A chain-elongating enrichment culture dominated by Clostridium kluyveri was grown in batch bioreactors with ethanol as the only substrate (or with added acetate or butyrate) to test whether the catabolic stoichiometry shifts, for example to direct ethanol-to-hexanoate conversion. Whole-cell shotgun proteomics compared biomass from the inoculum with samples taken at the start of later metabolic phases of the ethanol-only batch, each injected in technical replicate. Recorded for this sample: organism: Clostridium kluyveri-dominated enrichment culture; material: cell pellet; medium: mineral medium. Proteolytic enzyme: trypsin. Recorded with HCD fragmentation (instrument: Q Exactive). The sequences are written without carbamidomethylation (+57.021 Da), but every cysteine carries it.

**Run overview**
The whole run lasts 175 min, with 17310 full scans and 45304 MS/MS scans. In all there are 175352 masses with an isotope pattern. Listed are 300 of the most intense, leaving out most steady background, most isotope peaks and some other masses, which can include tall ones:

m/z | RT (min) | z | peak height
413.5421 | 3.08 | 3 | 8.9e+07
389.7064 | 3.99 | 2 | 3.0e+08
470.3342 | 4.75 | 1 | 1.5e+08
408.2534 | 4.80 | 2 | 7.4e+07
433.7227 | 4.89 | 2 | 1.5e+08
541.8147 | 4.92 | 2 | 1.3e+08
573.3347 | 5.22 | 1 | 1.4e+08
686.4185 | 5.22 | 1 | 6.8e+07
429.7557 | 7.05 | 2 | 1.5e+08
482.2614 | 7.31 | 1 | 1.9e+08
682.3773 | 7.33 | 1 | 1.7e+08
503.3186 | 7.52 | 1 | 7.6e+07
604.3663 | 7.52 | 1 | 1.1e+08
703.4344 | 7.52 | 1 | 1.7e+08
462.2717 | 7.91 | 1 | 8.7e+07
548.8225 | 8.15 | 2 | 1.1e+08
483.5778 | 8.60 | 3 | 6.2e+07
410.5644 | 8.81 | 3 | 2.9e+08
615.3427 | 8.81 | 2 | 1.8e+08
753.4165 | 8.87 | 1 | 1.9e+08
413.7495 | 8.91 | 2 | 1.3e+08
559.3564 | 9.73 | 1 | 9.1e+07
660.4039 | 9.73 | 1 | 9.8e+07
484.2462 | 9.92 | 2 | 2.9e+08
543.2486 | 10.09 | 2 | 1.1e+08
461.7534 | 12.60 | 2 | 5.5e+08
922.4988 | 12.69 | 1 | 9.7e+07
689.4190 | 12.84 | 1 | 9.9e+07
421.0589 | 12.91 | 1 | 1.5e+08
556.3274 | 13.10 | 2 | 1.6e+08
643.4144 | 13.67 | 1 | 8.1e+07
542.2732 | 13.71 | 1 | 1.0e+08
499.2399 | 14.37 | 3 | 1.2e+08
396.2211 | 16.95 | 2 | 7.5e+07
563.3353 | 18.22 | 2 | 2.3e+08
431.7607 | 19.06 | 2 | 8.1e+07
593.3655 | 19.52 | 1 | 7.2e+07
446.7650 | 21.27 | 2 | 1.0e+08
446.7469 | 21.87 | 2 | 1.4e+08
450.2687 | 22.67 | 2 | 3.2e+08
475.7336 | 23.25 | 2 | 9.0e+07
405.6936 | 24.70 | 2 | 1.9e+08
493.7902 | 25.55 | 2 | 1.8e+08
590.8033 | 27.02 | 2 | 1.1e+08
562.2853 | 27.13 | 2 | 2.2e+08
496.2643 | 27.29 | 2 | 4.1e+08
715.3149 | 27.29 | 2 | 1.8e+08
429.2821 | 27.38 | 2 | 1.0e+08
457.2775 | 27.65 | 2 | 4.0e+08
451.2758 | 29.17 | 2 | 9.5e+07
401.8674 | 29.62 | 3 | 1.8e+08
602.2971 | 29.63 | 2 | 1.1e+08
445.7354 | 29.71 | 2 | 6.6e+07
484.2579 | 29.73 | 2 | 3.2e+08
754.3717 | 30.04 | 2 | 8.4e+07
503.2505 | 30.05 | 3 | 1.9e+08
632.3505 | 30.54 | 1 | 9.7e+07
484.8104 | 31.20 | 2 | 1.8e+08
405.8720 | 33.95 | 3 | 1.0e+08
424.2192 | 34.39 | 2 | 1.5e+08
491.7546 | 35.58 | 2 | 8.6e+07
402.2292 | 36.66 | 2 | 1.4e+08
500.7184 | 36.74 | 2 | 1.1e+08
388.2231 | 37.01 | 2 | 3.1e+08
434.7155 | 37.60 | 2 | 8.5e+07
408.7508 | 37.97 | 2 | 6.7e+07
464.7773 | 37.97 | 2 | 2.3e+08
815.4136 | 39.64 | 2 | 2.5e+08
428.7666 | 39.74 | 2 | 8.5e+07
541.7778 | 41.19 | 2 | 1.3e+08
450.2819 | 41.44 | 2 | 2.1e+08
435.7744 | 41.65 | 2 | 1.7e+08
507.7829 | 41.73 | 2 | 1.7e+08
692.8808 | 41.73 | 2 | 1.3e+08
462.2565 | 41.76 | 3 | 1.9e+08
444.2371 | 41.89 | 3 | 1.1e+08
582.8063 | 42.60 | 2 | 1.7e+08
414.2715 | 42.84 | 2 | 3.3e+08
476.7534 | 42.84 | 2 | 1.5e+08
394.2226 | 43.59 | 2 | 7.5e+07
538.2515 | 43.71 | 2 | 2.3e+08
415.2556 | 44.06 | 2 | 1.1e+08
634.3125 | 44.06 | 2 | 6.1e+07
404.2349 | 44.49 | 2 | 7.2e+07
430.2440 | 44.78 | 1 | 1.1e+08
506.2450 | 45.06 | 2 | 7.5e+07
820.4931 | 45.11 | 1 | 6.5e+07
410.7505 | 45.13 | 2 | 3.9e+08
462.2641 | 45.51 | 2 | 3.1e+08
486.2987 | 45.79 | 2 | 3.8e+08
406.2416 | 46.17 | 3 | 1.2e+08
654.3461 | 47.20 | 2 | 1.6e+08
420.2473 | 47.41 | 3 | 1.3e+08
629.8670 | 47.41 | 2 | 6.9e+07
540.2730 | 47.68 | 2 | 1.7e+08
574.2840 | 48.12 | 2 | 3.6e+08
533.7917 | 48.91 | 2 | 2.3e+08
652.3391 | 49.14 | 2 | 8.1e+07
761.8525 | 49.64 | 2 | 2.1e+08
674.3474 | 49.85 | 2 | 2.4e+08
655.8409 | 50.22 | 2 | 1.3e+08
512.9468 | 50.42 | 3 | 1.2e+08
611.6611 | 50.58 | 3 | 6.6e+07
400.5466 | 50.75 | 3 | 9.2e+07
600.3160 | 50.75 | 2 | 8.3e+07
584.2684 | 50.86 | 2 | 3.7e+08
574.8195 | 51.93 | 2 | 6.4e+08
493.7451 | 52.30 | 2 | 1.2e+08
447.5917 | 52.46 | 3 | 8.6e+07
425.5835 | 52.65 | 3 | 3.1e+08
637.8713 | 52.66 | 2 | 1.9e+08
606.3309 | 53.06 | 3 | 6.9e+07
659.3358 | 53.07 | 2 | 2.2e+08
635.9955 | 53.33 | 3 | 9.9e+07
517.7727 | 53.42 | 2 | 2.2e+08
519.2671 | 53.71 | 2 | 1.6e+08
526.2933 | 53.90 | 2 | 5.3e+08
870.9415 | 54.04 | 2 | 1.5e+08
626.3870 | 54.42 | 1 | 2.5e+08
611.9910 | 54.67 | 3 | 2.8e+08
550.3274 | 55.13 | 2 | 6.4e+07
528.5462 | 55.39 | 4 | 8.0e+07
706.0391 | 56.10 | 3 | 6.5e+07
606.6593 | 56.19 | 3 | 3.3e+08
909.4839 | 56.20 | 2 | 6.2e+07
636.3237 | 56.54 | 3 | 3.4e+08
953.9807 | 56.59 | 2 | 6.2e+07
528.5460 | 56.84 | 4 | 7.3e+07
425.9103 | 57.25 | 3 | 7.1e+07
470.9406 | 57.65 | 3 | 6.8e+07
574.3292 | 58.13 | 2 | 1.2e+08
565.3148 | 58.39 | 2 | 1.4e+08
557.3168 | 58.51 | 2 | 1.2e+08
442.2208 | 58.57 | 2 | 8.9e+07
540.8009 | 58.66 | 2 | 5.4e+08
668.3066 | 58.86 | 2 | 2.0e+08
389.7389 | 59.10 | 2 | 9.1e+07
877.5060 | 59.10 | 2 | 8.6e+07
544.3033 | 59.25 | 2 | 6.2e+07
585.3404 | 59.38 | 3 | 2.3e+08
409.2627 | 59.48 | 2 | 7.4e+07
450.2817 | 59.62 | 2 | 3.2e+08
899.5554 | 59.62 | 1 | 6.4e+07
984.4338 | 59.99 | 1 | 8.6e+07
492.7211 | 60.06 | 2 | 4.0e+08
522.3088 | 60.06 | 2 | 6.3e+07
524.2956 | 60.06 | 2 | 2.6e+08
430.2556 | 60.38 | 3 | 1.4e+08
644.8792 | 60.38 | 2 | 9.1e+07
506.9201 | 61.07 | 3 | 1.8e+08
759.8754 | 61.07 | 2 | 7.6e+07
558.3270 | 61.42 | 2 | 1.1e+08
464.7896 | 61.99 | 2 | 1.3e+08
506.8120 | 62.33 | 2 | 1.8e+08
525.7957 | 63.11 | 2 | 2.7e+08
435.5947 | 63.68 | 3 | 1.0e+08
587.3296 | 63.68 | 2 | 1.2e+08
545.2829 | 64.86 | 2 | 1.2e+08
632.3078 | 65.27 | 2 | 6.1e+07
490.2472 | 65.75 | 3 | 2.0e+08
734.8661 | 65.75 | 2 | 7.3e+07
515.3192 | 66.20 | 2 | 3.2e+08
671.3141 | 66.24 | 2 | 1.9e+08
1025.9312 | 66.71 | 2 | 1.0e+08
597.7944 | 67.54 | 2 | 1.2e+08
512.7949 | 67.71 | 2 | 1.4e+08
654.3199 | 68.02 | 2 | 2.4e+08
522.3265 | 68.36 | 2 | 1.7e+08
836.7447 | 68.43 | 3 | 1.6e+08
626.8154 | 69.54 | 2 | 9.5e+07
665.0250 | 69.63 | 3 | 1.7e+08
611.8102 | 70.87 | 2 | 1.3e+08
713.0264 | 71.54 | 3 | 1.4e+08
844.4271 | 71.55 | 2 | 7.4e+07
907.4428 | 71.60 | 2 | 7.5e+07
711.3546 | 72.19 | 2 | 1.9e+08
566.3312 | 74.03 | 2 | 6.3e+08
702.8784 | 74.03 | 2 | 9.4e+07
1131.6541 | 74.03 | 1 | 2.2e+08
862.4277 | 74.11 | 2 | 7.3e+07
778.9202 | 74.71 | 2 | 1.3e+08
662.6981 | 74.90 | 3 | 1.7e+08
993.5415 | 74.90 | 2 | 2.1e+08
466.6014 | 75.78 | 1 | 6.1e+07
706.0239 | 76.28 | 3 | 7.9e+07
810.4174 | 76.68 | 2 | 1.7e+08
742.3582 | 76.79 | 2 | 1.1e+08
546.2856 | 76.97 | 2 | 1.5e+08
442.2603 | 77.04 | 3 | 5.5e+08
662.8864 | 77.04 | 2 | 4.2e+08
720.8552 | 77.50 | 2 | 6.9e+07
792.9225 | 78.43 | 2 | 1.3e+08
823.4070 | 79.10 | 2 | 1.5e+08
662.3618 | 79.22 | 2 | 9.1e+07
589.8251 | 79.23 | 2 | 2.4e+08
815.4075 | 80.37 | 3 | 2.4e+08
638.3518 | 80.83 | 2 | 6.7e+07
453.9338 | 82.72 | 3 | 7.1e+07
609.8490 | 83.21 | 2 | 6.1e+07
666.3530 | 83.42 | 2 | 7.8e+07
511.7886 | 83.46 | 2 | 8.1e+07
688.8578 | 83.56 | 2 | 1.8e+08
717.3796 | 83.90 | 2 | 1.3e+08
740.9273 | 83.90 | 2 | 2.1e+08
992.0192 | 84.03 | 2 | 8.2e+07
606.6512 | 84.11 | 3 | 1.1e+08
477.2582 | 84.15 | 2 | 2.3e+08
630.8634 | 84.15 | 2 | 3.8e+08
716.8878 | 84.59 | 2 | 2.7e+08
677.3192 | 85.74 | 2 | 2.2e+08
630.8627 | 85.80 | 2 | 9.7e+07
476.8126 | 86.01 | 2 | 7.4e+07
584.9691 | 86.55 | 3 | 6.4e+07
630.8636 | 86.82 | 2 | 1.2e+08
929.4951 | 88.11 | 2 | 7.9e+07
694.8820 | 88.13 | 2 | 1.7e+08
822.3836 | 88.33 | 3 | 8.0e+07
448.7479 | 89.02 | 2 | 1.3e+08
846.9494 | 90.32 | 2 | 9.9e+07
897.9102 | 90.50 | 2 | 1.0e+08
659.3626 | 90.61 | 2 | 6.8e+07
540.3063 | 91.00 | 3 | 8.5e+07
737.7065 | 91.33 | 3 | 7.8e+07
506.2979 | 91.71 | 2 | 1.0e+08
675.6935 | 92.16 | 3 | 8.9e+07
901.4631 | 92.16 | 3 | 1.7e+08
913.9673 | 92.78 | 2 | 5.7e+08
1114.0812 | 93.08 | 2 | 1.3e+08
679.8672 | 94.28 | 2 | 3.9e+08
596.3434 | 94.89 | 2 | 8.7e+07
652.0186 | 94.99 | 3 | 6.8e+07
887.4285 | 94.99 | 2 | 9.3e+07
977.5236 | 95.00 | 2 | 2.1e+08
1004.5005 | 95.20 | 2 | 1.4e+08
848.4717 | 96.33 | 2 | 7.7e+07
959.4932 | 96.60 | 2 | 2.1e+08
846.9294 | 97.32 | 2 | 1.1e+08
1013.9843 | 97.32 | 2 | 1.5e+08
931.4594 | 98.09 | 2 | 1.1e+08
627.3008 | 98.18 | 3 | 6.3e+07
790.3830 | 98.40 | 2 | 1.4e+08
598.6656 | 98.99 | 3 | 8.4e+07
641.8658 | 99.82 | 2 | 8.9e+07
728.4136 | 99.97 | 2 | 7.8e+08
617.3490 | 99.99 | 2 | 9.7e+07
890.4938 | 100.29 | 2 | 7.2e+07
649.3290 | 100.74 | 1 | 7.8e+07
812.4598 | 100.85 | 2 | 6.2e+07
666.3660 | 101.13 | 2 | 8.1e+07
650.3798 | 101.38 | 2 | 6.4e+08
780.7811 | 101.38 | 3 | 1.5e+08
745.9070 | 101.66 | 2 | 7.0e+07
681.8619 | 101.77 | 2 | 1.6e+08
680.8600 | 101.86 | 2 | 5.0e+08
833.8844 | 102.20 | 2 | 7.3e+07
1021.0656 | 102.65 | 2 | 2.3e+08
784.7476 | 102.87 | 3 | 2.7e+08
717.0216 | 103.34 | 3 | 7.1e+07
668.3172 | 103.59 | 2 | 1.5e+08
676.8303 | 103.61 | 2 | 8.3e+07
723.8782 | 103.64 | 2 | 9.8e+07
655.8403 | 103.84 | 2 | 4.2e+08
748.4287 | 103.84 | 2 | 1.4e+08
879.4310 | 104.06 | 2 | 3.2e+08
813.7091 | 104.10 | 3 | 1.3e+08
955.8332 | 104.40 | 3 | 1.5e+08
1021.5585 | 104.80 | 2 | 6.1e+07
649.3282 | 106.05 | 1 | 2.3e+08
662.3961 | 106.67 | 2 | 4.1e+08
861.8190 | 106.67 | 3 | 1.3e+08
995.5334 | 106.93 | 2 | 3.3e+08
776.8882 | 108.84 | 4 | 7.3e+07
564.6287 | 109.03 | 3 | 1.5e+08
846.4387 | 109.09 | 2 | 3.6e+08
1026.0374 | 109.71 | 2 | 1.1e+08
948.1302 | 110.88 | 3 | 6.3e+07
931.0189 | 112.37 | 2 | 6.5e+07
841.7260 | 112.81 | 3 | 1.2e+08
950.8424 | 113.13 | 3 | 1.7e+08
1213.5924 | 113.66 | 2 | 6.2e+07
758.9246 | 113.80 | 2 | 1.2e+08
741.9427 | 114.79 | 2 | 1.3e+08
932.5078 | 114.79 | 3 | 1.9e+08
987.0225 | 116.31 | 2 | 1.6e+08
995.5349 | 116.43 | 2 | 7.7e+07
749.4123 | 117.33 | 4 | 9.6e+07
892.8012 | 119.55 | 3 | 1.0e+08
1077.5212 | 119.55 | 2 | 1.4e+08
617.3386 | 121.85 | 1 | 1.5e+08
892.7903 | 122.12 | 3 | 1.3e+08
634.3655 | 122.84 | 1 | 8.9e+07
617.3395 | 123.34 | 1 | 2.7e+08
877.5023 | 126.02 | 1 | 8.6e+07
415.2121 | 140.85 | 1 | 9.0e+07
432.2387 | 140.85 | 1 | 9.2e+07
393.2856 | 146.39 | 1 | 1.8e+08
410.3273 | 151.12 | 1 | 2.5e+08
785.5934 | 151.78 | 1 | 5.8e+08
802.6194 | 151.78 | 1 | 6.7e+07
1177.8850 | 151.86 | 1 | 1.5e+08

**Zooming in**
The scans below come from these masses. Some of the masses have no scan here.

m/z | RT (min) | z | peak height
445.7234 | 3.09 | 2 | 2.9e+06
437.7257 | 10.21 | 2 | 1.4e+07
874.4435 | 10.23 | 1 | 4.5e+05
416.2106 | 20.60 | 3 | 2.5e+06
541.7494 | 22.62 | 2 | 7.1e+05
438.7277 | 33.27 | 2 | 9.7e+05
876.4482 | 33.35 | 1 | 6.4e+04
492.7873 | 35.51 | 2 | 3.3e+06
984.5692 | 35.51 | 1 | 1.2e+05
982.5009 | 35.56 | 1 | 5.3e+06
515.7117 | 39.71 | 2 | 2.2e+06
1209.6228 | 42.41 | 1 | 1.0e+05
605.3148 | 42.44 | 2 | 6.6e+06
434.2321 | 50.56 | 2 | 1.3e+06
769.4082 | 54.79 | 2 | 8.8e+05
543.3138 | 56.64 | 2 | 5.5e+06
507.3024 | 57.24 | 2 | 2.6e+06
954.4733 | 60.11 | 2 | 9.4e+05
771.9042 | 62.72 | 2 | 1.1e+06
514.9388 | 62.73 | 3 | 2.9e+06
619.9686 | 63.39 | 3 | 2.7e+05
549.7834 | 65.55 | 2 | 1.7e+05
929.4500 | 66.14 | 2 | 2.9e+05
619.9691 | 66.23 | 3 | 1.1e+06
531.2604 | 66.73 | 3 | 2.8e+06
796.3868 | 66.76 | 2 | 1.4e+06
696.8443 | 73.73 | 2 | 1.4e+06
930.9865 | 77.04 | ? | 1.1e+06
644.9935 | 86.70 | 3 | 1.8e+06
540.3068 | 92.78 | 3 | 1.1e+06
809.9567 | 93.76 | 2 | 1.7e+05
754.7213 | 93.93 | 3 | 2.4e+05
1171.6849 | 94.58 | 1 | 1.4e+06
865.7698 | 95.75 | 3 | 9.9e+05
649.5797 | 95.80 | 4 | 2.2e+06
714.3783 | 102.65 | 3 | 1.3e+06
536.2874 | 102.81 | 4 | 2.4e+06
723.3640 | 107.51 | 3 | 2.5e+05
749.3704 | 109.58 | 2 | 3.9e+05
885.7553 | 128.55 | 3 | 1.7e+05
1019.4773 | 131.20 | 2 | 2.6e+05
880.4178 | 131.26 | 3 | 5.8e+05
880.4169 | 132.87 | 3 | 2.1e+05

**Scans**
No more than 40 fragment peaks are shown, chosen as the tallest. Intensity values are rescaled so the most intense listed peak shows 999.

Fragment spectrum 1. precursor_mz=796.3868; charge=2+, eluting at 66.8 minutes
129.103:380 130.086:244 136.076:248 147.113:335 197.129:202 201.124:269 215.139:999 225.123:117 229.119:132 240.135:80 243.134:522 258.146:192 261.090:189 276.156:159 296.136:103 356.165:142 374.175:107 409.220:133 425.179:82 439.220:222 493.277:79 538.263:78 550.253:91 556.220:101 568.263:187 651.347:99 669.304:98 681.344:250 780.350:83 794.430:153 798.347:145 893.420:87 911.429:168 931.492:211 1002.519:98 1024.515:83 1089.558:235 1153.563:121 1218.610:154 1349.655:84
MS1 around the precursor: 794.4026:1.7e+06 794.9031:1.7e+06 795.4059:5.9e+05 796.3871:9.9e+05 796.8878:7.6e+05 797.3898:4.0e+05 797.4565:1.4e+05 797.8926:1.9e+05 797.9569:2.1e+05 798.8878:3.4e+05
Likeliest peptide: ELMESAHIIEYEK (secure, 99%)
Peak annotations:
  147.11 y1
  276.16 y2
  439.22 y3
  568.26 y4
  681.34 y5
  794.43 y6
  931.49 y7
  1002.52 y8
  1089.56 y9
  1218.61 y10
  1349.66 y11
  243.13 b2
  374.18 b3
  798.35 b7
  911.43 b8
  1024.52 b9
  1153.56 b10
  129.10 y1-18
  130.09 y1-17
  258.15 y2-18
  550.25 y4-18
  225.12 b2-18
  356.17 b3-18
  893.42 b8-18
  215.14 a2
  261.09 internal ME
  296.14 internal SAH
  409.22 internal SAHI
  425.18 internal ESAH
  493.28 internal HIIE
  136.08 imm Y

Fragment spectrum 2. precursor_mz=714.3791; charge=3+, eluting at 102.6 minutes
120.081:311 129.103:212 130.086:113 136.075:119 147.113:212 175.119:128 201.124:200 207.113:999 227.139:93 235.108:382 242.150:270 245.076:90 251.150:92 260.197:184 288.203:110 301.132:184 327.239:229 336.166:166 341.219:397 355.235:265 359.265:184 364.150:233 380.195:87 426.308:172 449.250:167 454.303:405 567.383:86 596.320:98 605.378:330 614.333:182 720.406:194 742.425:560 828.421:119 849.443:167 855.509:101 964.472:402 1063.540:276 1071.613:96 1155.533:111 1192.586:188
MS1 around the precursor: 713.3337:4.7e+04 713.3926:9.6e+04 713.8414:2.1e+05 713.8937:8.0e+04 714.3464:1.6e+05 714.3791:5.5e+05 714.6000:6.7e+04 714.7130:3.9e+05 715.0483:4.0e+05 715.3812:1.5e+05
Likeliest peptide: YHSLIVDEESIIPTHIFK (probable, 90%)
Peak annotations:
  147.11 y1
  742.43 y6
  855.51 y7
  301.13 b2
  614.33 b5
  828.42 b7
  129.10 y1-18
  130.09 y1-17
  596.32 b5-18
  1155.53 b10-18
  336.17 internal PTH
  449.25 internal IPTH
  120.08 imm F
  136.08 imm Y

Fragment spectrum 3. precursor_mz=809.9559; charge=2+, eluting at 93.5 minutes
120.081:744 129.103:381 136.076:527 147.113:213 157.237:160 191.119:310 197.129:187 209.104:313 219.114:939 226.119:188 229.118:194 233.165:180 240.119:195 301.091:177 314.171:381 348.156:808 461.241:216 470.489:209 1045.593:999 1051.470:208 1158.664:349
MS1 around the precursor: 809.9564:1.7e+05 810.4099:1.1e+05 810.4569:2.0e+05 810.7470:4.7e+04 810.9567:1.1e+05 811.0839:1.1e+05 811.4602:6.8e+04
Likeliest peptide: FAELLGEVVVADTKK (probable, 90%)
Peak annotations:
  147.11 y1
  1045.59 y10
  219.11 b2
  348.16 b3
  461.24 b4
  129.10 y1-18
  191.12 a2
  229.12 internal EV
  314.17 internal AEL
  120.08 imm F

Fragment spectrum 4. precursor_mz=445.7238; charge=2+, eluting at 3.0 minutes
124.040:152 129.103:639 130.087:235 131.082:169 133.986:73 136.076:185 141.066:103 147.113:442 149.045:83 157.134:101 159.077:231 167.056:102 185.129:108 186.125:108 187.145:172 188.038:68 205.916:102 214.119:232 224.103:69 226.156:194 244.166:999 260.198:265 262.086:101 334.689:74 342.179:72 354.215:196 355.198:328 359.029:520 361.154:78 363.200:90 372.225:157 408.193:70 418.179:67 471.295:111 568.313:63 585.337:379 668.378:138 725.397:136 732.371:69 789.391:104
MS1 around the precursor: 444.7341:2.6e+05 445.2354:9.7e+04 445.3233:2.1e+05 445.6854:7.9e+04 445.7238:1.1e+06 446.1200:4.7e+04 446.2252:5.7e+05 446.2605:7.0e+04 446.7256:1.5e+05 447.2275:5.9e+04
Likeliest peptide: TGM(ox)NVQPK (secure, 99%)
Peak annotations:
  147.11 y1
  244.17 y2
  372.23 y3
  471.30 y4
  585.34 y5
  732.37 y6
  789.39 y7
  159.08 b2
  129.10 y1-18
  130.09 y1-17
  226.16 y2-18
  354.22 y3-18
  355.20 y3-17
  568.31 y5-17
  668.38 y6-64
  725.40 y7-64
  141.07 b2-18
  131.08 a2
  186.13 internal NV-28
  214.12 internal NV
  262.09 internal M(ox)N
  342.18 internal NVQ
  361.15 internal M(ox)NV
  418.18 internal GM(ox)NV

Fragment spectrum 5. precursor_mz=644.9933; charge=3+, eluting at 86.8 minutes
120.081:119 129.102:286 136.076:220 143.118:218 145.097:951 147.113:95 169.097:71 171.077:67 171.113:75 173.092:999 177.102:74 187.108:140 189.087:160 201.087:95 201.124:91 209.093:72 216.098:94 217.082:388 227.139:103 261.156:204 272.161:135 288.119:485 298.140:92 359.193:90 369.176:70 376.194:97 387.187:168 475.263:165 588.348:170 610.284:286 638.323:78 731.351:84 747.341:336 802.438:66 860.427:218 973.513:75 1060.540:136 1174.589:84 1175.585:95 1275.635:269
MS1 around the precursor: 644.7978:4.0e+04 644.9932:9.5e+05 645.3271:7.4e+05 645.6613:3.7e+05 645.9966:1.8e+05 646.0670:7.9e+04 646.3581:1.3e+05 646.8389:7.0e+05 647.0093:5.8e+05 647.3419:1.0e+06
Likeliest peptide: TAVSEAVTNSIIHGYENK (secure, 99%)
Peak annotations:
  147.11 y1
  261.16 y2
  610.28 y5
  747.34 y6
  860.43 y7
  973.51 y8
  1060.54 y9
  1174.59 y10
  1275.64 y11
  638.32 y11^2
  173.09 b2
  272.16 b3
  359.19 b4
  129.10 y1-18
  145.10 a2
  143.12 internal AV-28
  169.10 internal VS-18
  171.11 internal AV
  187.11 internal VS
  189.09 internal SE-28
  201.09 internal EA
  201.12 internal VT
  216.10 internal TN
  217.08 internal SE
  288.12 internal SEA
  387.19 internal AVSE
  136.08 imm Y
  1175.59 y10 13C

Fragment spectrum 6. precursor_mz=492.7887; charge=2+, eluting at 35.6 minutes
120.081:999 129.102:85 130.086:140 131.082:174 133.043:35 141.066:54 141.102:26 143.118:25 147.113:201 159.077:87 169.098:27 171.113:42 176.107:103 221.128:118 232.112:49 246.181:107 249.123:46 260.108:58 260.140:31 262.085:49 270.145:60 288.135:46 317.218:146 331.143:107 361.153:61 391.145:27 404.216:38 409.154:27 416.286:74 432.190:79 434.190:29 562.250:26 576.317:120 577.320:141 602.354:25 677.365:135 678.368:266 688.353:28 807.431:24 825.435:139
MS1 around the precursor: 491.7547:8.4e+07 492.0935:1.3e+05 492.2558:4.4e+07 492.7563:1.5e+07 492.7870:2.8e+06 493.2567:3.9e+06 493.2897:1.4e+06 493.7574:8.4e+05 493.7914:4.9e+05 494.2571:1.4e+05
Likeliest peptide: TPAIVINEK (probable, 90%)
Peak annotations:
  147.11 y1
  602.35 y5
  270.15 b3
  129.10 y1-18
  130.09 y1-17
  171.11 a2

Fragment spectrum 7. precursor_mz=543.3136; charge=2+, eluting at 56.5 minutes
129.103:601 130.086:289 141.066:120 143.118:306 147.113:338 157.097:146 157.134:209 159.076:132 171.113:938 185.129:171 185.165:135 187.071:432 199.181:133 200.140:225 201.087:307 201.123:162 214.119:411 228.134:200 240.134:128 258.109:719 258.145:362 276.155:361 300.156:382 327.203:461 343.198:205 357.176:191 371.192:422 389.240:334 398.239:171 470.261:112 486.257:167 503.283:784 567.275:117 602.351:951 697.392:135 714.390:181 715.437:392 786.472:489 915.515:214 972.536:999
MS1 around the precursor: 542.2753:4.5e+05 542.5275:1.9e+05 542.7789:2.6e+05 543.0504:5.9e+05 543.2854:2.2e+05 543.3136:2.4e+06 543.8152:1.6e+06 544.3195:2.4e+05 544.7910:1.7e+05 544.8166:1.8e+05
Likeliest peptide: IGEAIVNIEK (secure, 99%)
Peak annotations:
  147.11 y1
  276.16 y2
  389.24 y3
  503.28 y4
  602.35 y5
  715.44 y6
  786.47 y7
  915.52 y8
  972.54 y9
  171.11 b2
  300.16 b3
  371.19 b4
  697.39 b7
  129.10 y1-18
  130.09 y1-17
  258.15 y2-18
  486.26 y4-17
  143.12 a2
  343.20 a4
  157.13 internal AI-28
  159.08 internal GE-28
  185.13 internal AI
  187.07 internal GE
  200.14 internal NI-28
  201.09 internal EA
  214.12 internal VN
  228.13 internal NI
  258.11 internal GEA
  327.20 internal IVN
  357.18 internal NIE
  398.24 internal AIVN

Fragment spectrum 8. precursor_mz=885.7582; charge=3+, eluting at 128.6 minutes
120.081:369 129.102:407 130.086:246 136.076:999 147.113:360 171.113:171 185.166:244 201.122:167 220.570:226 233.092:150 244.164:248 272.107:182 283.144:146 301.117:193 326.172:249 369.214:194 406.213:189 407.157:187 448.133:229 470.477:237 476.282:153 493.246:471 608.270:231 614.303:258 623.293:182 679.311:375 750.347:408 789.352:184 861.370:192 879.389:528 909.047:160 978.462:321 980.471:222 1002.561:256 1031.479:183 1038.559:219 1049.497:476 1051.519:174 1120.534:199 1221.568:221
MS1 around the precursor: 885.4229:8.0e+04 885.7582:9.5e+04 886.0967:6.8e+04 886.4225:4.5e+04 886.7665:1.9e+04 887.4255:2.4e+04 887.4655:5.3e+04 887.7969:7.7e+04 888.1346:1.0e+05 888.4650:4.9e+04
Likeliest peptide: M(ox)N(deam)GEAIGVIETIGMTAAVEAADSCVK isolated at M+1 (uncertain, 50%); alternatively MNGEAIGVIETIGM(ox)TAAVEAADSCVK isolated at M+2 (outside chance, 35%)
Peak annotations (first sequence):
  147.11 y1
  406.21 y3
  493.25 y4
  608.27 y5
  679.31 y6
  750.35 y7
  879.39 y8
  978.46 y9
  1049.50 y10
  1120.53 y11
  789.35 b8
  1031.48 b10
  129.10 y1-18
  130.09 y1-17
  171.11 internal IG

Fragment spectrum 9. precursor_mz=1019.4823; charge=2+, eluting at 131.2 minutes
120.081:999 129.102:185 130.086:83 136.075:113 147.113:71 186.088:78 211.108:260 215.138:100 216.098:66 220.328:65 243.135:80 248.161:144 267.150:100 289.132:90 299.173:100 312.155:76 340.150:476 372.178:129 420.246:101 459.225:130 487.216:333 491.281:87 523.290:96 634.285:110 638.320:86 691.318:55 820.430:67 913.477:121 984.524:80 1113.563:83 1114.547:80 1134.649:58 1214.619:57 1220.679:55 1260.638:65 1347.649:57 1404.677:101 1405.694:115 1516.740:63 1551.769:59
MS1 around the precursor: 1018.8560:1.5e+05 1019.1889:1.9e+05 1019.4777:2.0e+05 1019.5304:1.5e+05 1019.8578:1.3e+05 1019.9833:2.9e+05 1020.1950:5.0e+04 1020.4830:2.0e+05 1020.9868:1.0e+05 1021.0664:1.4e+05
Likeliest peptide: not identified

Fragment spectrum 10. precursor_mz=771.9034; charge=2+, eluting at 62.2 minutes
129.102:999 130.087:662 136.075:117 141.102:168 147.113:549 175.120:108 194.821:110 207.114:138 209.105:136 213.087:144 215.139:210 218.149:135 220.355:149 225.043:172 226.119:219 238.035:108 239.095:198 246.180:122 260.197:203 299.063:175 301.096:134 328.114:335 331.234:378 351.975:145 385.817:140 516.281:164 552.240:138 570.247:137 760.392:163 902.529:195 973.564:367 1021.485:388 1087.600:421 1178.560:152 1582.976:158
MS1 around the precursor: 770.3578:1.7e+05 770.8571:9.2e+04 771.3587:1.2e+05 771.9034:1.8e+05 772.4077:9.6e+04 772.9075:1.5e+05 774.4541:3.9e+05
Likeliest peptide: PDDKNALEESIALK (secure, 99%)
Peak annotations:
  147.11 y1
  260.20 y2
  331.23 y3
  973.56 y9
  1087.60 y10
  213.09 b2
  328.11 b3
  570.25 b5
  129.10 y1-18
  130.09 y1-17
  552.24 b5-18

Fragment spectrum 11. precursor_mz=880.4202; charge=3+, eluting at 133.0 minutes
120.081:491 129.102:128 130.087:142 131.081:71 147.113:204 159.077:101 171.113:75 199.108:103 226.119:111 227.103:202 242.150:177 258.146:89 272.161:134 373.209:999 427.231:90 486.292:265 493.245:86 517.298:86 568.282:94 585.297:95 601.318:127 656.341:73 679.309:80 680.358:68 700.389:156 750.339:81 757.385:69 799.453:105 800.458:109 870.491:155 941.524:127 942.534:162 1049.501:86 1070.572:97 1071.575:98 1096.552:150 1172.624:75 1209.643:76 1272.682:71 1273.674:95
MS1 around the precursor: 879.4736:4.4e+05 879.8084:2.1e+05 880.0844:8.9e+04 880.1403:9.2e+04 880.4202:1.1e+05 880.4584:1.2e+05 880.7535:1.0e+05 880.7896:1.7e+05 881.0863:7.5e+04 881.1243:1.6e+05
Likeliest peptide: MN(deam)GEAIGVIETIGMTAAVEAADSCVK isolated at M+1 (uncertain, 55%)
Peak annotations:
  147.11 y1
  493.25 y4
  679.31 y6
  750.34 y7
  1049.50 y10
  129.10 y1-18
  130.09 y1-17

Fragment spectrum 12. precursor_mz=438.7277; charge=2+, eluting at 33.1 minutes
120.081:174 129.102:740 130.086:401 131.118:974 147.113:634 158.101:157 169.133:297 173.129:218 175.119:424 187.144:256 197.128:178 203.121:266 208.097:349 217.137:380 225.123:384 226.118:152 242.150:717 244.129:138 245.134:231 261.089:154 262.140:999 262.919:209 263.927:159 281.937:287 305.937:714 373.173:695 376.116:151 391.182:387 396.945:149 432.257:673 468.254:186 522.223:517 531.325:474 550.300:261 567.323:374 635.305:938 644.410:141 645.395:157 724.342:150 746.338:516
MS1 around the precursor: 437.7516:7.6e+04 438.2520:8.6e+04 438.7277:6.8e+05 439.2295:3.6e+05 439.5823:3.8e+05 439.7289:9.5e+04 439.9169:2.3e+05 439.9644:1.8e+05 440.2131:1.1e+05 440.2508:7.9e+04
Likeliest peptide: LQLMEDK (secure, 99%)
Peak annotations:
  147.11 y1
  262.14 y2
  391.18 y3
  522.22 y4
  635.31 y5
  242.15 b2
  129.10 y1-18
  130.09 y1-17
  244.13 y2-18
  373.17 y3-18
  746.34 y6-17
  225.12 b2-17
  217.14 internal LM-28
  245.13 internal LM
  261.09 internal ME
  376.12 internal MED

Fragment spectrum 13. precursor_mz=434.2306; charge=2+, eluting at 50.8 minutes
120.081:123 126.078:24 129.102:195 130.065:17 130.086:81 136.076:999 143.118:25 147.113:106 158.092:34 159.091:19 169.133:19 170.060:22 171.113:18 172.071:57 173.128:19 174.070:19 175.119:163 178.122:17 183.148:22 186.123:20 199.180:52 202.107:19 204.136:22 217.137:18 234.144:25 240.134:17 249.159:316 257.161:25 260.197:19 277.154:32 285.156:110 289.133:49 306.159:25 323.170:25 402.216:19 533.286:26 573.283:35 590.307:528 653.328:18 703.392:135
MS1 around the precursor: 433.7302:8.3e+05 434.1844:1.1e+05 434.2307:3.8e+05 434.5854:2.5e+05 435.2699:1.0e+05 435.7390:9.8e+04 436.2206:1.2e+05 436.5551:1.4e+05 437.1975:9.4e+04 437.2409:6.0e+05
Likeliest peptide: YLGNLMR isolated at M+1 (secure, 99%)
Peak annotations:
  175.12 y1
  306.16 y2
  533.29 y4
  590.31 y5
  703.39 y6
  277.15 b2
  158.09 y1-17
  289.13 y2-17
  402.22 y3-17
  573.28 y5-17
  249.16 a2
  143.12 internal LG-28
  171.11 internal LG
  172.07 internal GN
  285.16 internal LGN
  136.08 imm Y

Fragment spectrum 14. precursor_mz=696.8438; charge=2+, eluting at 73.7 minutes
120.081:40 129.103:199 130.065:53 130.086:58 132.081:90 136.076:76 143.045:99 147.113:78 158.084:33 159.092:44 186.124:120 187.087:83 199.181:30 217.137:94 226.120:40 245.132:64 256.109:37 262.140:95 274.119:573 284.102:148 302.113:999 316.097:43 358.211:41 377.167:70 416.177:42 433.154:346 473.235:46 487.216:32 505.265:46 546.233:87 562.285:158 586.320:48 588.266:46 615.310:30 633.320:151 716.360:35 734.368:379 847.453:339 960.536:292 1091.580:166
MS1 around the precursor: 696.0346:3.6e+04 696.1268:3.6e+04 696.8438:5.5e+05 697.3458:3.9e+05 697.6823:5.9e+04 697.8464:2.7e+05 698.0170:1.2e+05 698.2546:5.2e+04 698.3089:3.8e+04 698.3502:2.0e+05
Likeliest peptide: DWMLITAGKDDK (favoured, 75%)
Peak annotations:
  147.11 y1
  262.14 y2
  377.17 y3
  505.27 y4
  562.29 y5
  633.32 y6
  734.37 y7
  847.45 y8
  960.54 y9
  1091.58 y10
  302.11 b2
  433.15 b3
  546.23 b4
  129.10 y1-18
  130.09 y1-17
  615.31 y6-18
  716.36 y7-18
  284.10 b2-18
  274.12 a2
  186.12 internal GK
  217.14 internal ML-28
  245.13 internal ML
  358.21 internal TAGK
  416.18 internal GKDD
  159.09 imm W

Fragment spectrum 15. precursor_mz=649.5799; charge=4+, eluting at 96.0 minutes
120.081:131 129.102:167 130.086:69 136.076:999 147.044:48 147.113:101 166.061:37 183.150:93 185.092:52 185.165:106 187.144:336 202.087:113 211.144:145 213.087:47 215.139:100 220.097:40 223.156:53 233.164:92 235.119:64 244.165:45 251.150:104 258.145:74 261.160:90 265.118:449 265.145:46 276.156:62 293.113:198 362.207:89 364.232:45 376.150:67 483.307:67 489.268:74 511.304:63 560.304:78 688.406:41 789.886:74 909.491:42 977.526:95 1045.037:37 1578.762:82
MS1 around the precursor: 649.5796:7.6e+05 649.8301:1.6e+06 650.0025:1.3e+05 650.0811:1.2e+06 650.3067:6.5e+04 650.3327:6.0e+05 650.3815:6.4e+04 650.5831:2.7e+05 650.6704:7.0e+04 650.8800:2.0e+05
Likeliest peptide: YETIFILHPSLDEEGYKANVEK (probable, 90%)
Peak annotations:
  147.11 y1
  276.16 y2
  489.27 y4
  560.30 y5
  688.41 y6
  1578.76 y14
  789.89 y14^2
  1045.04 y18^2
  293.11 b2
  129.10 y1-18
  130.09 y1-17
  258.15 y2-18
  376.15 b3-18
  265.12 a2
  185.09 internal PS
  187.14 internal TI-28
  215.14 internal TI
  223.16 internal LH-28
  233.16 internal IF-28
  235.12 internal HP
  251.15 internal LH
  261.16 internal IF
  362.21 internal TIF
  364.23 internal ILH
  511.30 internal FILH
  120.08 imm F
  136.08 imm Y

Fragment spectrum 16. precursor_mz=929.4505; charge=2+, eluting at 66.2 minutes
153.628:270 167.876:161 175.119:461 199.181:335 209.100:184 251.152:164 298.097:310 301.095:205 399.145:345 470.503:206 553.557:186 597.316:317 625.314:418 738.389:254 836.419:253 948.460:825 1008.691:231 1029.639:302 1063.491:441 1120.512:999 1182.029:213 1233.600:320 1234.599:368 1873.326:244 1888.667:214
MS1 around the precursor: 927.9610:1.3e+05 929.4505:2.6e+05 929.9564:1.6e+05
Likeliest peptide: IITCHLGN(deam)GASICAVDR (probable, 90%)
Peak annotations:
  175.12 y1
  948.46 y9
  1063.49 y10
  1120.51 y11
  1233.60 y12
  625.31 b5
  738.39 b6
  199.18 a2
  597.32 a5
  251.15 internal HL
  298.10 internal CH
  399.15 internal TCH
  1234.60 y12 13C

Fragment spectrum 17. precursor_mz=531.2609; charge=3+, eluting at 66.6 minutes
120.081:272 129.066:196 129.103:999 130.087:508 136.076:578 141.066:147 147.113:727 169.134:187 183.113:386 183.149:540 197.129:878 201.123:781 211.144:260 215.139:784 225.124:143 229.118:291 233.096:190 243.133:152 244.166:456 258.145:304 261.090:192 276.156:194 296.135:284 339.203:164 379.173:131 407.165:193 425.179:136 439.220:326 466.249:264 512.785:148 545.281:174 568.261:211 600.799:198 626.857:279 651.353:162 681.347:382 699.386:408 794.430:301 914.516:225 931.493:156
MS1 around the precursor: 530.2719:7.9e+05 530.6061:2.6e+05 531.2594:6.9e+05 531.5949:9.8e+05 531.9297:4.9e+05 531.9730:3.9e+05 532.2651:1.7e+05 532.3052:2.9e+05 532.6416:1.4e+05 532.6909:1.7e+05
The same neutral mass as scan 1, in a different charge state and at about the same time. Shared peaks include scan 1's b2, y1, y2, y3, y4, y5, y6 and y7.
Likeliest peptide: ELMESAHIIEYEK (secure, 99%)
Peak annotations:
  147.11 y1
  276.16 y2
  439.22 y3
  568.26 y4
  681.35 y5
  794.43 y6
  931.49 y7
  466.25 y7^2
  545.28 y9^2
  243.13 b2
  129.10 y1-18
  130.09 y1-17
  258.15 y2-18
  600.80 y10-18^2
  225.12 b2-18
  215.14 a2
  233.10 internal ME-28
  261.09 internal ME
  296.14 internal SAH
  425.18 internal ESAH
  136.08 imm Y

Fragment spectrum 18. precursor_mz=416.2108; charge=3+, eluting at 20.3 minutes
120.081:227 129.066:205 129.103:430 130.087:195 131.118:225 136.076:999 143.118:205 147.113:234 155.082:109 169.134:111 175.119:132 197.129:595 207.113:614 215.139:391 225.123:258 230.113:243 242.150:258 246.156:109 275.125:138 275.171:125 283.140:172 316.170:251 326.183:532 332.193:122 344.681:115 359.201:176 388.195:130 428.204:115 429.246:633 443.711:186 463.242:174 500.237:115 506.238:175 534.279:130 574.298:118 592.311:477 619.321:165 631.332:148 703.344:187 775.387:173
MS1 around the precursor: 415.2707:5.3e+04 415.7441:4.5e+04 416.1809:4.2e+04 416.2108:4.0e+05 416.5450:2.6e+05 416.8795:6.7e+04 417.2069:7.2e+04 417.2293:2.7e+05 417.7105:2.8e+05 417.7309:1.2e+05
Likeliest peptide: ELTQSGPAHHGI (secure, 99%)
Peak annotations:
  326.18 y3
  463.24 y4
  534.28 y5
  631.33 y6
  316.17 y6^2
  344.68 y7^2
  775.39 y8
  388.20 y8^2
  443.71 y9-17^2
  225.12 b2-18
  215.14 a2
  500.24 internal PAHHG

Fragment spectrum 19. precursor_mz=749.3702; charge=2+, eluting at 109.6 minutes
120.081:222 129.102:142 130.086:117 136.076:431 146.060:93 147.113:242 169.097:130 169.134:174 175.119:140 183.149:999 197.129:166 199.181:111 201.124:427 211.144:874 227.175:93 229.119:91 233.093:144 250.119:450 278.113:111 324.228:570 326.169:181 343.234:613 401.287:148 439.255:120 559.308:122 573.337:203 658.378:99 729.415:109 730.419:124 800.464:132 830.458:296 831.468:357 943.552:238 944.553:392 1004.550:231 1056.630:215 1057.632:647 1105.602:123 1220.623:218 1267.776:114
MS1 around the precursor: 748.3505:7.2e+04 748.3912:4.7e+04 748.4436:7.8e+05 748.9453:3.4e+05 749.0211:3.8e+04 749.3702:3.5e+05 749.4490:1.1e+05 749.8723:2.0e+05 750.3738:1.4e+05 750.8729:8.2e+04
Likeliest peptide: NYDTGFNLGDILR (secure, 99%)
Peak annotations:
  175.12 y1
  401.29 y3
  573.34 y5
  800.46 y7
  1004.55 y9
  1105.60 y10
  1220.62 y11
  278.11 b2
  250.12 a2
  120.08 imm F
  136.08 imm Y

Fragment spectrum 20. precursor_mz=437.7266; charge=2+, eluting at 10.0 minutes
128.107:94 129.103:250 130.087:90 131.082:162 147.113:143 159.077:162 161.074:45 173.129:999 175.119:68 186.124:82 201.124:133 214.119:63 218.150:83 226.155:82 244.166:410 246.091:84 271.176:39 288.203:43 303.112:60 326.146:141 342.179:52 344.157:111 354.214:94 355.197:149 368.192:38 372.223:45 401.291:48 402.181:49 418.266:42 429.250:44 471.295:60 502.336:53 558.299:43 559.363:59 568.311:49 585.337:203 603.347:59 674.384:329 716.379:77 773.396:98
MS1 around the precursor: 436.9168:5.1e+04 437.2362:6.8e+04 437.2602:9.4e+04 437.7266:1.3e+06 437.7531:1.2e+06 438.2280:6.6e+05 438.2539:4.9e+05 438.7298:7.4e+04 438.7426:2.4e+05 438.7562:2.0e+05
Against scan 4, the neutral mass is about 15.99 Da lighter. The peaks in common include that scan's b2, y1, y2, y3, y4 and y5. Shifted by that mass: that scan's y6 to 716.38, y7 to 773.40.
Likeliest peptide: TGMNVQPK (secure, 99%)
Peak annotations:
  147.11 y1
  244.17 y2
  372.22 y3
  471.30 y4
  585.34 y5
  716.38 y6
  773.40 y7
  159.08 b2
  129.10 y1-18
  130.09 y1-17
  226.16 y2-18
  354.21 y3-18
  355.20 y3-17
  568.31 y5-17
  131.08 a2
  303.11 internal GMN
  342.18 internal NVQ
  402.18 internal GMNV

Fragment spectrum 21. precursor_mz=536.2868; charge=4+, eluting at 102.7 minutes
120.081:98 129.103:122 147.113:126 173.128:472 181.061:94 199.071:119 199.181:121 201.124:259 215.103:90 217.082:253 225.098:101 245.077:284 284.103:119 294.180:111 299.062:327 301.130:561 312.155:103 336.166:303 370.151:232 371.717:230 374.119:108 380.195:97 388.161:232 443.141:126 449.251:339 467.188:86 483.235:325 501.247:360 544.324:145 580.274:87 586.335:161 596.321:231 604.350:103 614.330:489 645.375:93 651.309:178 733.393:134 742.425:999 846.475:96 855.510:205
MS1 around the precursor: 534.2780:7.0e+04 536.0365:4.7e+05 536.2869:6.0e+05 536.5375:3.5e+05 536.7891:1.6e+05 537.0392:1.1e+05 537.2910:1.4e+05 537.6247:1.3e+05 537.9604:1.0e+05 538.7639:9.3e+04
Likeliest peptide: YHSLIVDEESIIPTHIFK isolated at M+1 (secure, 99%)
Peak annotations:
  147.11 y1
  294.18 y2
  544.32 y4
  645.38 y5
  742.43 y6
  371.72 y6^2
  855.51 y7
  301.13 b2
  388.16 b3
  501.25 b4
  614.33 b5
  129.10 y1-18
  370.15 b3-18
  483.24 b4-18
  596.32 b5-18
  586.34 a5
  173.13 internal SL-28
  199.07 internal ES-18
  201.12 internal SL
  215.10 internal VD
  217.08 internal ES
  225.10 internal HS
  245.08 internal DE
  336.17 internal PTH
  374.12 internal DEE
  449.25 internal IPTH
  120.08 imm F

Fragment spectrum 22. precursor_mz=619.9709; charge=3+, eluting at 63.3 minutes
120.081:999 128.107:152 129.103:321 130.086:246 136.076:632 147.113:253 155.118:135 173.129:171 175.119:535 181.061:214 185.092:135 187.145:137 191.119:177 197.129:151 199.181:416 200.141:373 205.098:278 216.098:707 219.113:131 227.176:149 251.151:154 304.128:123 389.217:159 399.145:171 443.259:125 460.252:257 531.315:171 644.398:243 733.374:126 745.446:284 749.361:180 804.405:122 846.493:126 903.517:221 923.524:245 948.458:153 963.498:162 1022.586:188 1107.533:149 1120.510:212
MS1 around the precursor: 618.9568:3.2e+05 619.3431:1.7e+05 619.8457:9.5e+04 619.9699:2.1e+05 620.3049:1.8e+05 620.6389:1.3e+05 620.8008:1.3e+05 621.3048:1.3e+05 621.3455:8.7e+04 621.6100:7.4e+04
Same neutral mass as scan 16, at another charge, but 3 min earlier. The peaks in common include that scan's y1, y9 and y11.
Likeliest peptide: IITCHLGN(deam)GASICAVDR (favoured, 80%)
Peak annotations:
  175.12 y1
  389.22 y3
  460.25 y4
  733.37 y6
  948.46 y9
  1120.51 y11
  227.18 b2
  1107.53 b11-18
  199.18 a2
  216.10 internal GAS
  399.15 internal TCH

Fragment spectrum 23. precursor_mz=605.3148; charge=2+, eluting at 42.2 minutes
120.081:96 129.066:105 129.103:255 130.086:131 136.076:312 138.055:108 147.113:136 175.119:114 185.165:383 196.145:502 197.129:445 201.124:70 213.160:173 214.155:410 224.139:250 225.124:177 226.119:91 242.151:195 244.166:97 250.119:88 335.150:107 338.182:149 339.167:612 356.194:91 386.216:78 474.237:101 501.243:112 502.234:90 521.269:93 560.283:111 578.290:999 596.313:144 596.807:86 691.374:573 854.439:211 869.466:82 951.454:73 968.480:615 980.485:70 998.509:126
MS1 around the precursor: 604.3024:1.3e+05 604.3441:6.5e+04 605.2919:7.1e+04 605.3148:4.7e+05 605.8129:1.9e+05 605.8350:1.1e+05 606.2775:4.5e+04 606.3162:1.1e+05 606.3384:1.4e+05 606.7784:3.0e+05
Likeliest peptide: QLNYLGTTSGR (secure, 99%)
Peak annotations:
  175.12 y1
  521.27 y5
  578.29 y6
  691.37 y7
  854.44 y8
  968.48 y9
  242.15 b2
  356.19 b3
  560.28 y6-18
  951.45 y9-17
  224.14 b2-18
  225.12 b2-17
  338.18 b3-18
  339.17 b3-17
  501.24 b4-18
  502.23 b4-17
  214.16 a2
  596.31 p-18^2
  596.81 p-17^2
  136.08 imm Y

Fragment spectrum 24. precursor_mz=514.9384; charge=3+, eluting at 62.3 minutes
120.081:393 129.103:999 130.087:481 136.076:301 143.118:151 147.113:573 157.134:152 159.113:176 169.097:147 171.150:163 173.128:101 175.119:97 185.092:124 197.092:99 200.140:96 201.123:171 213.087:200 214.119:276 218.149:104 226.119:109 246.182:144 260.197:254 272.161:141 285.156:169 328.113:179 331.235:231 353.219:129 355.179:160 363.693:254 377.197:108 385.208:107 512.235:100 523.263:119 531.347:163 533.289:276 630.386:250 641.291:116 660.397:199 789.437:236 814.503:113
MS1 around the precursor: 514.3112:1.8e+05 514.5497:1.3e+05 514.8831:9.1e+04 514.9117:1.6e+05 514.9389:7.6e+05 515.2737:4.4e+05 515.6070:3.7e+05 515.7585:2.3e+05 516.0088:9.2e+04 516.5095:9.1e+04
The same neutral mass as scan 10, at another charge and at about the same time. The peaks in common include scan 10's b2, b3, y1, y2 and y3.
Likeliest peptide: PDDKNALEESIALK (secure, 99%)
Peak annotations:
  147.11 y1
  260.20 y2
  331.24 y3
  531.35 y5
  660.40 y6
  789.44 y7
  213.09 b2
  328.11 b3
  641.29 b6
  129.10 y1-18
  130.09 y1-17
  185.09 a2
  272.16 internal SIA

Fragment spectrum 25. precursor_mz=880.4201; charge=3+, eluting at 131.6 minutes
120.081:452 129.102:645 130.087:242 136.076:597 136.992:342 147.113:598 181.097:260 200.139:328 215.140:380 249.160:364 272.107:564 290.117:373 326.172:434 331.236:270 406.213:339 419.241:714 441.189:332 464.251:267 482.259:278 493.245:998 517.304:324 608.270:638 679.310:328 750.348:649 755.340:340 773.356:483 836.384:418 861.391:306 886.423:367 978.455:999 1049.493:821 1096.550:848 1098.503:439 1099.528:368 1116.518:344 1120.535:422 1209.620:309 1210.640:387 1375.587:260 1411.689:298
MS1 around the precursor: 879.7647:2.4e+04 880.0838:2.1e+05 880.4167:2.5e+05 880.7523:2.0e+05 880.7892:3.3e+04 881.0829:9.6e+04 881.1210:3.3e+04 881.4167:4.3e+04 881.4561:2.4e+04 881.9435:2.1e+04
Likeliest peptide: MN(deam)GEAIGVIETIGMTAAVEAADSCVK isolated at M+1 (probable, 90%)
Peak annotations:
  147.11 y1
  406.21 y3
  493.25 y4
  608.27 y5
  679.31 y6
  750.35 y7
  978.46 y9
  1049.49 y10
  1120.54 y11
  773.36 b8
  886.42 b9
  1116.52 b11
  129.10 y1-18
  130.09 y1-17
  755.34 b8-18
  1098.50 b11-18
  215.14 internal TI
  272.11 internal GMT-18
  290.12 internal GMT

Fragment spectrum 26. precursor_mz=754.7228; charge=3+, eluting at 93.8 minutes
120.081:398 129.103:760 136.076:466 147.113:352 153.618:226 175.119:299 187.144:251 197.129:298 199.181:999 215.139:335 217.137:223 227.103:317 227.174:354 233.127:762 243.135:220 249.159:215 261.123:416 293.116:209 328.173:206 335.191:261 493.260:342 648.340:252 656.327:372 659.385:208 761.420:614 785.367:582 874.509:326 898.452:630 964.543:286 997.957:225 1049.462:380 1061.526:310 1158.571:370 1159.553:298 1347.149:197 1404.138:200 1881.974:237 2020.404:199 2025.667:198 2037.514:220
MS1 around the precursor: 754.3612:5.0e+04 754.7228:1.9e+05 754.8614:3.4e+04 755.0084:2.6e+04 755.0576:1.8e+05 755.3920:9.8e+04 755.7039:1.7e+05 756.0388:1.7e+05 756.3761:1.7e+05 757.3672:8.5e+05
Likeliest peptide: KVYEQLIETPYIEYSATSK (secure, 99%)
Peak annotations:
  147.11 y1
  335.19 y3
  493.26 y5
  656.33 y6
  785.37 y7
  898.45 y8
  1061.53 y9
  1158.57 y10
  648.34 b5
  761.42 b6
  874.51 b7
  129.10 y1-18
  136.08 imm Y

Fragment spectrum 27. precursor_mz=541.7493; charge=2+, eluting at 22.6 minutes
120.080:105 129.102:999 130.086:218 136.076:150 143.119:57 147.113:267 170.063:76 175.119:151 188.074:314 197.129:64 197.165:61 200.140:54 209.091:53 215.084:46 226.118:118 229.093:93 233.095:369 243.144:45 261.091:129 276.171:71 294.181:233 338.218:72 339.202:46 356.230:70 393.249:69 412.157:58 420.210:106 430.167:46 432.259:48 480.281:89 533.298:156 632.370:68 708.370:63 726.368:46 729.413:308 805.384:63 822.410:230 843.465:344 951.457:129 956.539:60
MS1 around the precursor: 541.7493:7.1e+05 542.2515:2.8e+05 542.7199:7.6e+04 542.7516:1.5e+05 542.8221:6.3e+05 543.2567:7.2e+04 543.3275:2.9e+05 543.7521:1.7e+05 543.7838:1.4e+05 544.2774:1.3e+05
Likeliest peptide: MENNNSVFK (secure, 99%)
Peak annotations:
  147.11 y1
  294.18 y2
  393.25 y3
  480.28 y4
  708.37 y6
  822.41 y7
  951.46 y8
  261.09 b2
  129.10 y1-18
  130.09 y1-17
  276.17 y2-18
  805.38 y7-17
  233.10 a2
  430.17 internal NNNS
  120.08 imm F

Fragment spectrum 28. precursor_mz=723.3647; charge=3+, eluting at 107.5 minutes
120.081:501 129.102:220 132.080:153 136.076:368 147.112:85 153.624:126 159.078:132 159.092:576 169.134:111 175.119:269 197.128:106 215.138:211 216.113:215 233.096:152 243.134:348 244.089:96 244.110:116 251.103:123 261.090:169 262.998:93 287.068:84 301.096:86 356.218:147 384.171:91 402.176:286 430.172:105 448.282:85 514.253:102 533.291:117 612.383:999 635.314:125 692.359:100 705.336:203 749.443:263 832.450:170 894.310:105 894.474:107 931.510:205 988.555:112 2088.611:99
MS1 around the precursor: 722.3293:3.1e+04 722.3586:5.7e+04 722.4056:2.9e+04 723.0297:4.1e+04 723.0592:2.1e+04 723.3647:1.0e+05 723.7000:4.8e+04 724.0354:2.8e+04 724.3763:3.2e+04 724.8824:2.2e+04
Likeliest peptide: GEGWIELLGCGM(ox)VHPQVLR isolated at M+1 (probable, 90%)
Peak annotations:
  175.12 y1
  612.38 y5
  749.44 y6
  635.31 y11^2
  430.17 b4
  159.08 a2
  402.18 a4
  356.22 internal IEL
  384.17 internal M(ox)VH
  159.09 imm W

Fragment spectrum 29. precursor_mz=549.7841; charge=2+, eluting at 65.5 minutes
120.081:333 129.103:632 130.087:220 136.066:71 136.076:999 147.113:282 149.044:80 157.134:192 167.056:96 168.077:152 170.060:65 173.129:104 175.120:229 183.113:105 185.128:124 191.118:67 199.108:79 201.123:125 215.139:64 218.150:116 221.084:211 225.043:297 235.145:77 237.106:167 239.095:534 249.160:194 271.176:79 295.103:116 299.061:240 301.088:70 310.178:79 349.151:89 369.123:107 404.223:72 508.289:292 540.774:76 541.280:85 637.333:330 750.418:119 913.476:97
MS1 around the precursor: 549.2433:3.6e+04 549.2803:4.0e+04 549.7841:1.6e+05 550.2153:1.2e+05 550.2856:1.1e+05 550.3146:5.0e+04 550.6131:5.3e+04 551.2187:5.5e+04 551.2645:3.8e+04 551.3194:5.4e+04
Likeliest peptide: QGYIEGYLR (secure, 99%)
Peak annotations:
  175.12 y1
  508.29 y4
  637.33 y5
  750.42 y6
  913.48 y7
  349.15 b3
  271.18 y2-17
  168.08 b2-18
  540.77 p-18^2
  136.08 imm Y
  541.28 p-18^2 13C

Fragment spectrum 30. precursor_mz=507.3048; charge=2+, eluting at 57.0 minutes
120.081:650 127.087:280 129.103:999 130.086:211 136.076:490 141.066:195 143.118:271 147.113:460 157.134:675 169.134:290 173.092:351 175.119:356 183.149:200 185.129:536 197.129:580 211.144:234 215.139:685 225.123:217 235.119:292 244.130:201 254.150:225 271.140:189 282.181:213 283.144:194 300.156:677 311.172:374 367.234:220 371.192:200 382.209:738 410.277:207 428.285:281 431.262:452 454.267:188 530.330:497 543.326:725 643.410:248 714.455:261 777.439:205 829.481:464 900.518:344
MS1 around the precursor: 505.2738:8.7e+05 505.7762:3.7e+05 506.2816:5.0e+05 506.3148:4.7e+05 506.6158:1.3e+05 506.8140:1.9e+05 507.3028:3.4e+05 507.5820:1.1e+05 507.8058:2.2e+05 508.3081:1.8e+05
Likeliest peptide: IADALVGNLK (secure, 99%)
Peak annotations:
  147.11 y1
  431.26 y4
  530.33 y5
  643.41 y6
  714.46 y7
  829.48 y8
  900.52 y9
  185.13 b2
  300.16 b3
  371.19 b4
  129.10 y1-18
  130.09 y1-17
  157.13 a2
  271.14 internal VGN

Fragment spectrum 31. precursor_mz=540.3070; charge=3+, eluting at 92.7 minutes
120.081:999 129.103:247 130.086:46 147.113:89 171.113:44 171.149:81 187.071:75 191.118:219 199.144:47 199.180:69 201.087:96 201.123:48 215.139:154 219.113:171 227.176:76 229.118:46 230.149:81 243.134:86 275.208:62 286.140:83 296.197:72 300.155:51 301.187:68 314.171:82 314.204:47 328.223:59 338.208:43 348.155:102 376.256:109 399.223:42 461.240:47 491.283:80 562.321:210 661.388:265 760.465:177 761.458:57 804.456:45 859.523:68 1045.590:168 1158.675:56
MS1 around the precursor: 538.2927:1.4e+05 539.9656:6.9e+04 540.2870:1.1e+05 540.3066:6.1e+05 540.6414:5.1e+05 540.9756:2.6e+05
The same neutral mass as scan 3, in a different charge state. Recurring here: scan 3's b2, b3, b4, y1 and y10.
Likeliest peptide: FAELLGEVVVADTKK (secure, 99%)
Peak annotations:
  147.11 y1
  275.21 y2
  376.26 y3
  491.28 y4
  562.32 y5
  661.39 y6
  859.52 y8
  1045.59 y10
  1158.68 y11
  219.11 b2
  348.16 b3
  461.24 b4
  129.10 y1-18
  130.09 y1-17
  191.12 a2
  171.11 internal LG
  171.15 internal VV-28
  187.07 internal GE
  199.14 internal VV
  199.18 internal LL-28
  201.09 internal AE
  201.12 internal EV-28
  215.14 internal EL-28
  227.18 internal LL
  229.12 internal EV
  230.15 internal TK
  243.13 internal EL
  286.14 internal GEV
  300.16 internal LGE
  314.17 internal AEL
  399.22 internal LGEV
  120.08 imm F

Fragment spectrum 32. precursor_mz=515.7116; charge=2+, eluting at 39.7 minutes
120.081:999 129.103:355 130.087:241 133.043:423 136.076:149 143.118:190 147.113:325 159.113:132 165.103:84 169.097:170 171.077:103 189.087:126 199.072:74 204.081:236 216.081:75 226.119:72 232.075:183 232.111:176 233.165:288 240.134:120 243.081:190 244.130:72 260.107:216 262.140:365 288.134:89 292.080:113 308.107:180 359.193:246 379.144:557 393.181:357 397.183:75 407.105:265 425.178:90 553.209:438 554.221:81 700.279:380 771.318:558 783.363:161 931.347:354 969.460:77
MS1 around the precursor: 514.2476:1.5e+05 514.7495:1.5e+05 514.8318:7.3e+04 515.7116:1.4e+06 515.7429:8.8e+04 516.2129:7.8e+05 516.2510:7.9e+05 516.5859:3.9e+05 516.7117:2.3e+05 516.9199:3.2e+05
Likeliest peptide: VCAFCMDK (secure, 99%)
Peak annotations:
  147.11 y1
  262.14 y2
  393.18 y3
  553.21 y4
  700.28 y5
  771.32 y6
  931.35 y7
  260.11 b2
  129.10 y1-18
  130.09 y1-17
  244.13 y2-18
  232.11 a2
  204.08 internal CA-28
  232.08 internal CA
  292.08 internal CM
  308.11 internal FC
  379.14 internal CAF
  407.11 internal CMD
  120.08 imm F
  133.04 imm C(cam)

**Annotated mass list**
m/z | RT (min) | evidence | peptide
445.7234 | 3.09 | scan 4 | TGM(ox)NVQPK
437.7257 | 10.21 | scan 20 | TGMNVQPK
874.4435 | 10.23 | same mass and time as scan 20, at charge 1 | TGMNVQPK
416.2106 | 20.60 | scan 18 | ELTQSGPAHHGI
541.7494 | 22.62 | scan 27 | MENNNSVFK
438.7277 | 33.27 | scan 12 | LQLMEDK
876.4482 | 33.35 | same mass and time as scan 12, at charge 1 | LQLMEDK
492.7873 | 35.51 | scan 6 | TPAIVINEK
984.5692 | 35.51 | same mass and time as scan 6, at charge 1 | TPAIVINEK
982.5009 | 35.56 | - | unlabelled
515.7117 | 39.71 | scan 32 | VCAFCMDK
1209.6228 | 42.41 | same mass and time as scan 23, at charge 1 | QLNYLGTTSGR
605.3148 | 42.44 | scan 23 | QLNYLGTTSGR
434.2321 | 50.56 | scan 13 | YLGNLMR isolated at M+1
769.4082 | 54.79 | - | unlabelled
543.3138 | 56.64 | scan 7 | IGEAIVNIEK
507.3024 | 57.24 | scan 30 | IADALVGNLK
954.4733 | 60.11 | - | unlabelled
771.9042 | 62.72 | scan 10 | PDDKNALEESIALK
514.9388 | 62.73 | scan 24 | PDDKNALEESIALK
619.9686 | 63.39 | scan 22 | IITCHLGN(deam)GASICAVDR (uncertain)
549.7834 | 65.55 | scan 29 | QGYIEGYLR
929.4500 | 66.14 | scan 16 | IITCHLGN(deam)GASICAVDR
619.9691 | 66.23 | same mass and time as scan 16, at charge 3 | IITCHLGN(deam)GASICAVDR
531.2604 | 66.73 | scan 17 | ELMESAHIIEYEK
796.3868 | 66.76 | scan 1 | ELMESAHIIEYEK
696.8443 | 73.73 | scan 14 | DWMLITAGKDDK (uncertain)
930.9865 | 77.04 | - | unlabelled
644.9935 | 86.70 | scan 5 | TAVSEAVTNSIIHGYENK
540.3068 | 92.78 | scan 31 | FAELLGEVVVADTKK
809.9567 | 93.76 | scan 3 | FAELLGEVVVADTKK
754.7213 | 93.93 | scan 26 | KVYEQLIETPYIEYSATSK
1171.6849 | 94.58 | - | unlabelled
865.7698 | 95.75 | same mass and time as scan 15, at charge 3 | YETIFILHPSLDEEGYKANVEK
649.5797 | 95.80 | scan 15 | YETIFILHPSLDEEGYKANVEK
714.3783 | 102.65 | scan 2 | YHSLIVDEESIIPTHIFK
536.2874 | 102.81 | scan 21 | YHSLIVDEESIIPTHIFK isolated at M+1
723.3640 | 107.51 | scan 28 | GEGWIELLGCGM(ox)VHPQVLR isolated at M+1
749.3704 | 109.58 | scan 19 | NYDTGFNLGDILR
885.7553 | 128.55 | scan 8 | M(ox)N(deam)GEAIGVIETIGMTAAVEAADSCVK isolated at M+1 (modification uncertain)
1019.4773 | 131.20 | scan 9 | unlabelled
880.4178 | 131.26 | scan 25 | MN(deam)GEAIGVIETIGMTAAVEAADSCVK isolated at M+1
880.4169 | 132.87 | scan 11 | MN(deam)GEAIGVIETIGMTAAVEAADSCVK isolated at M+1 (uncertain)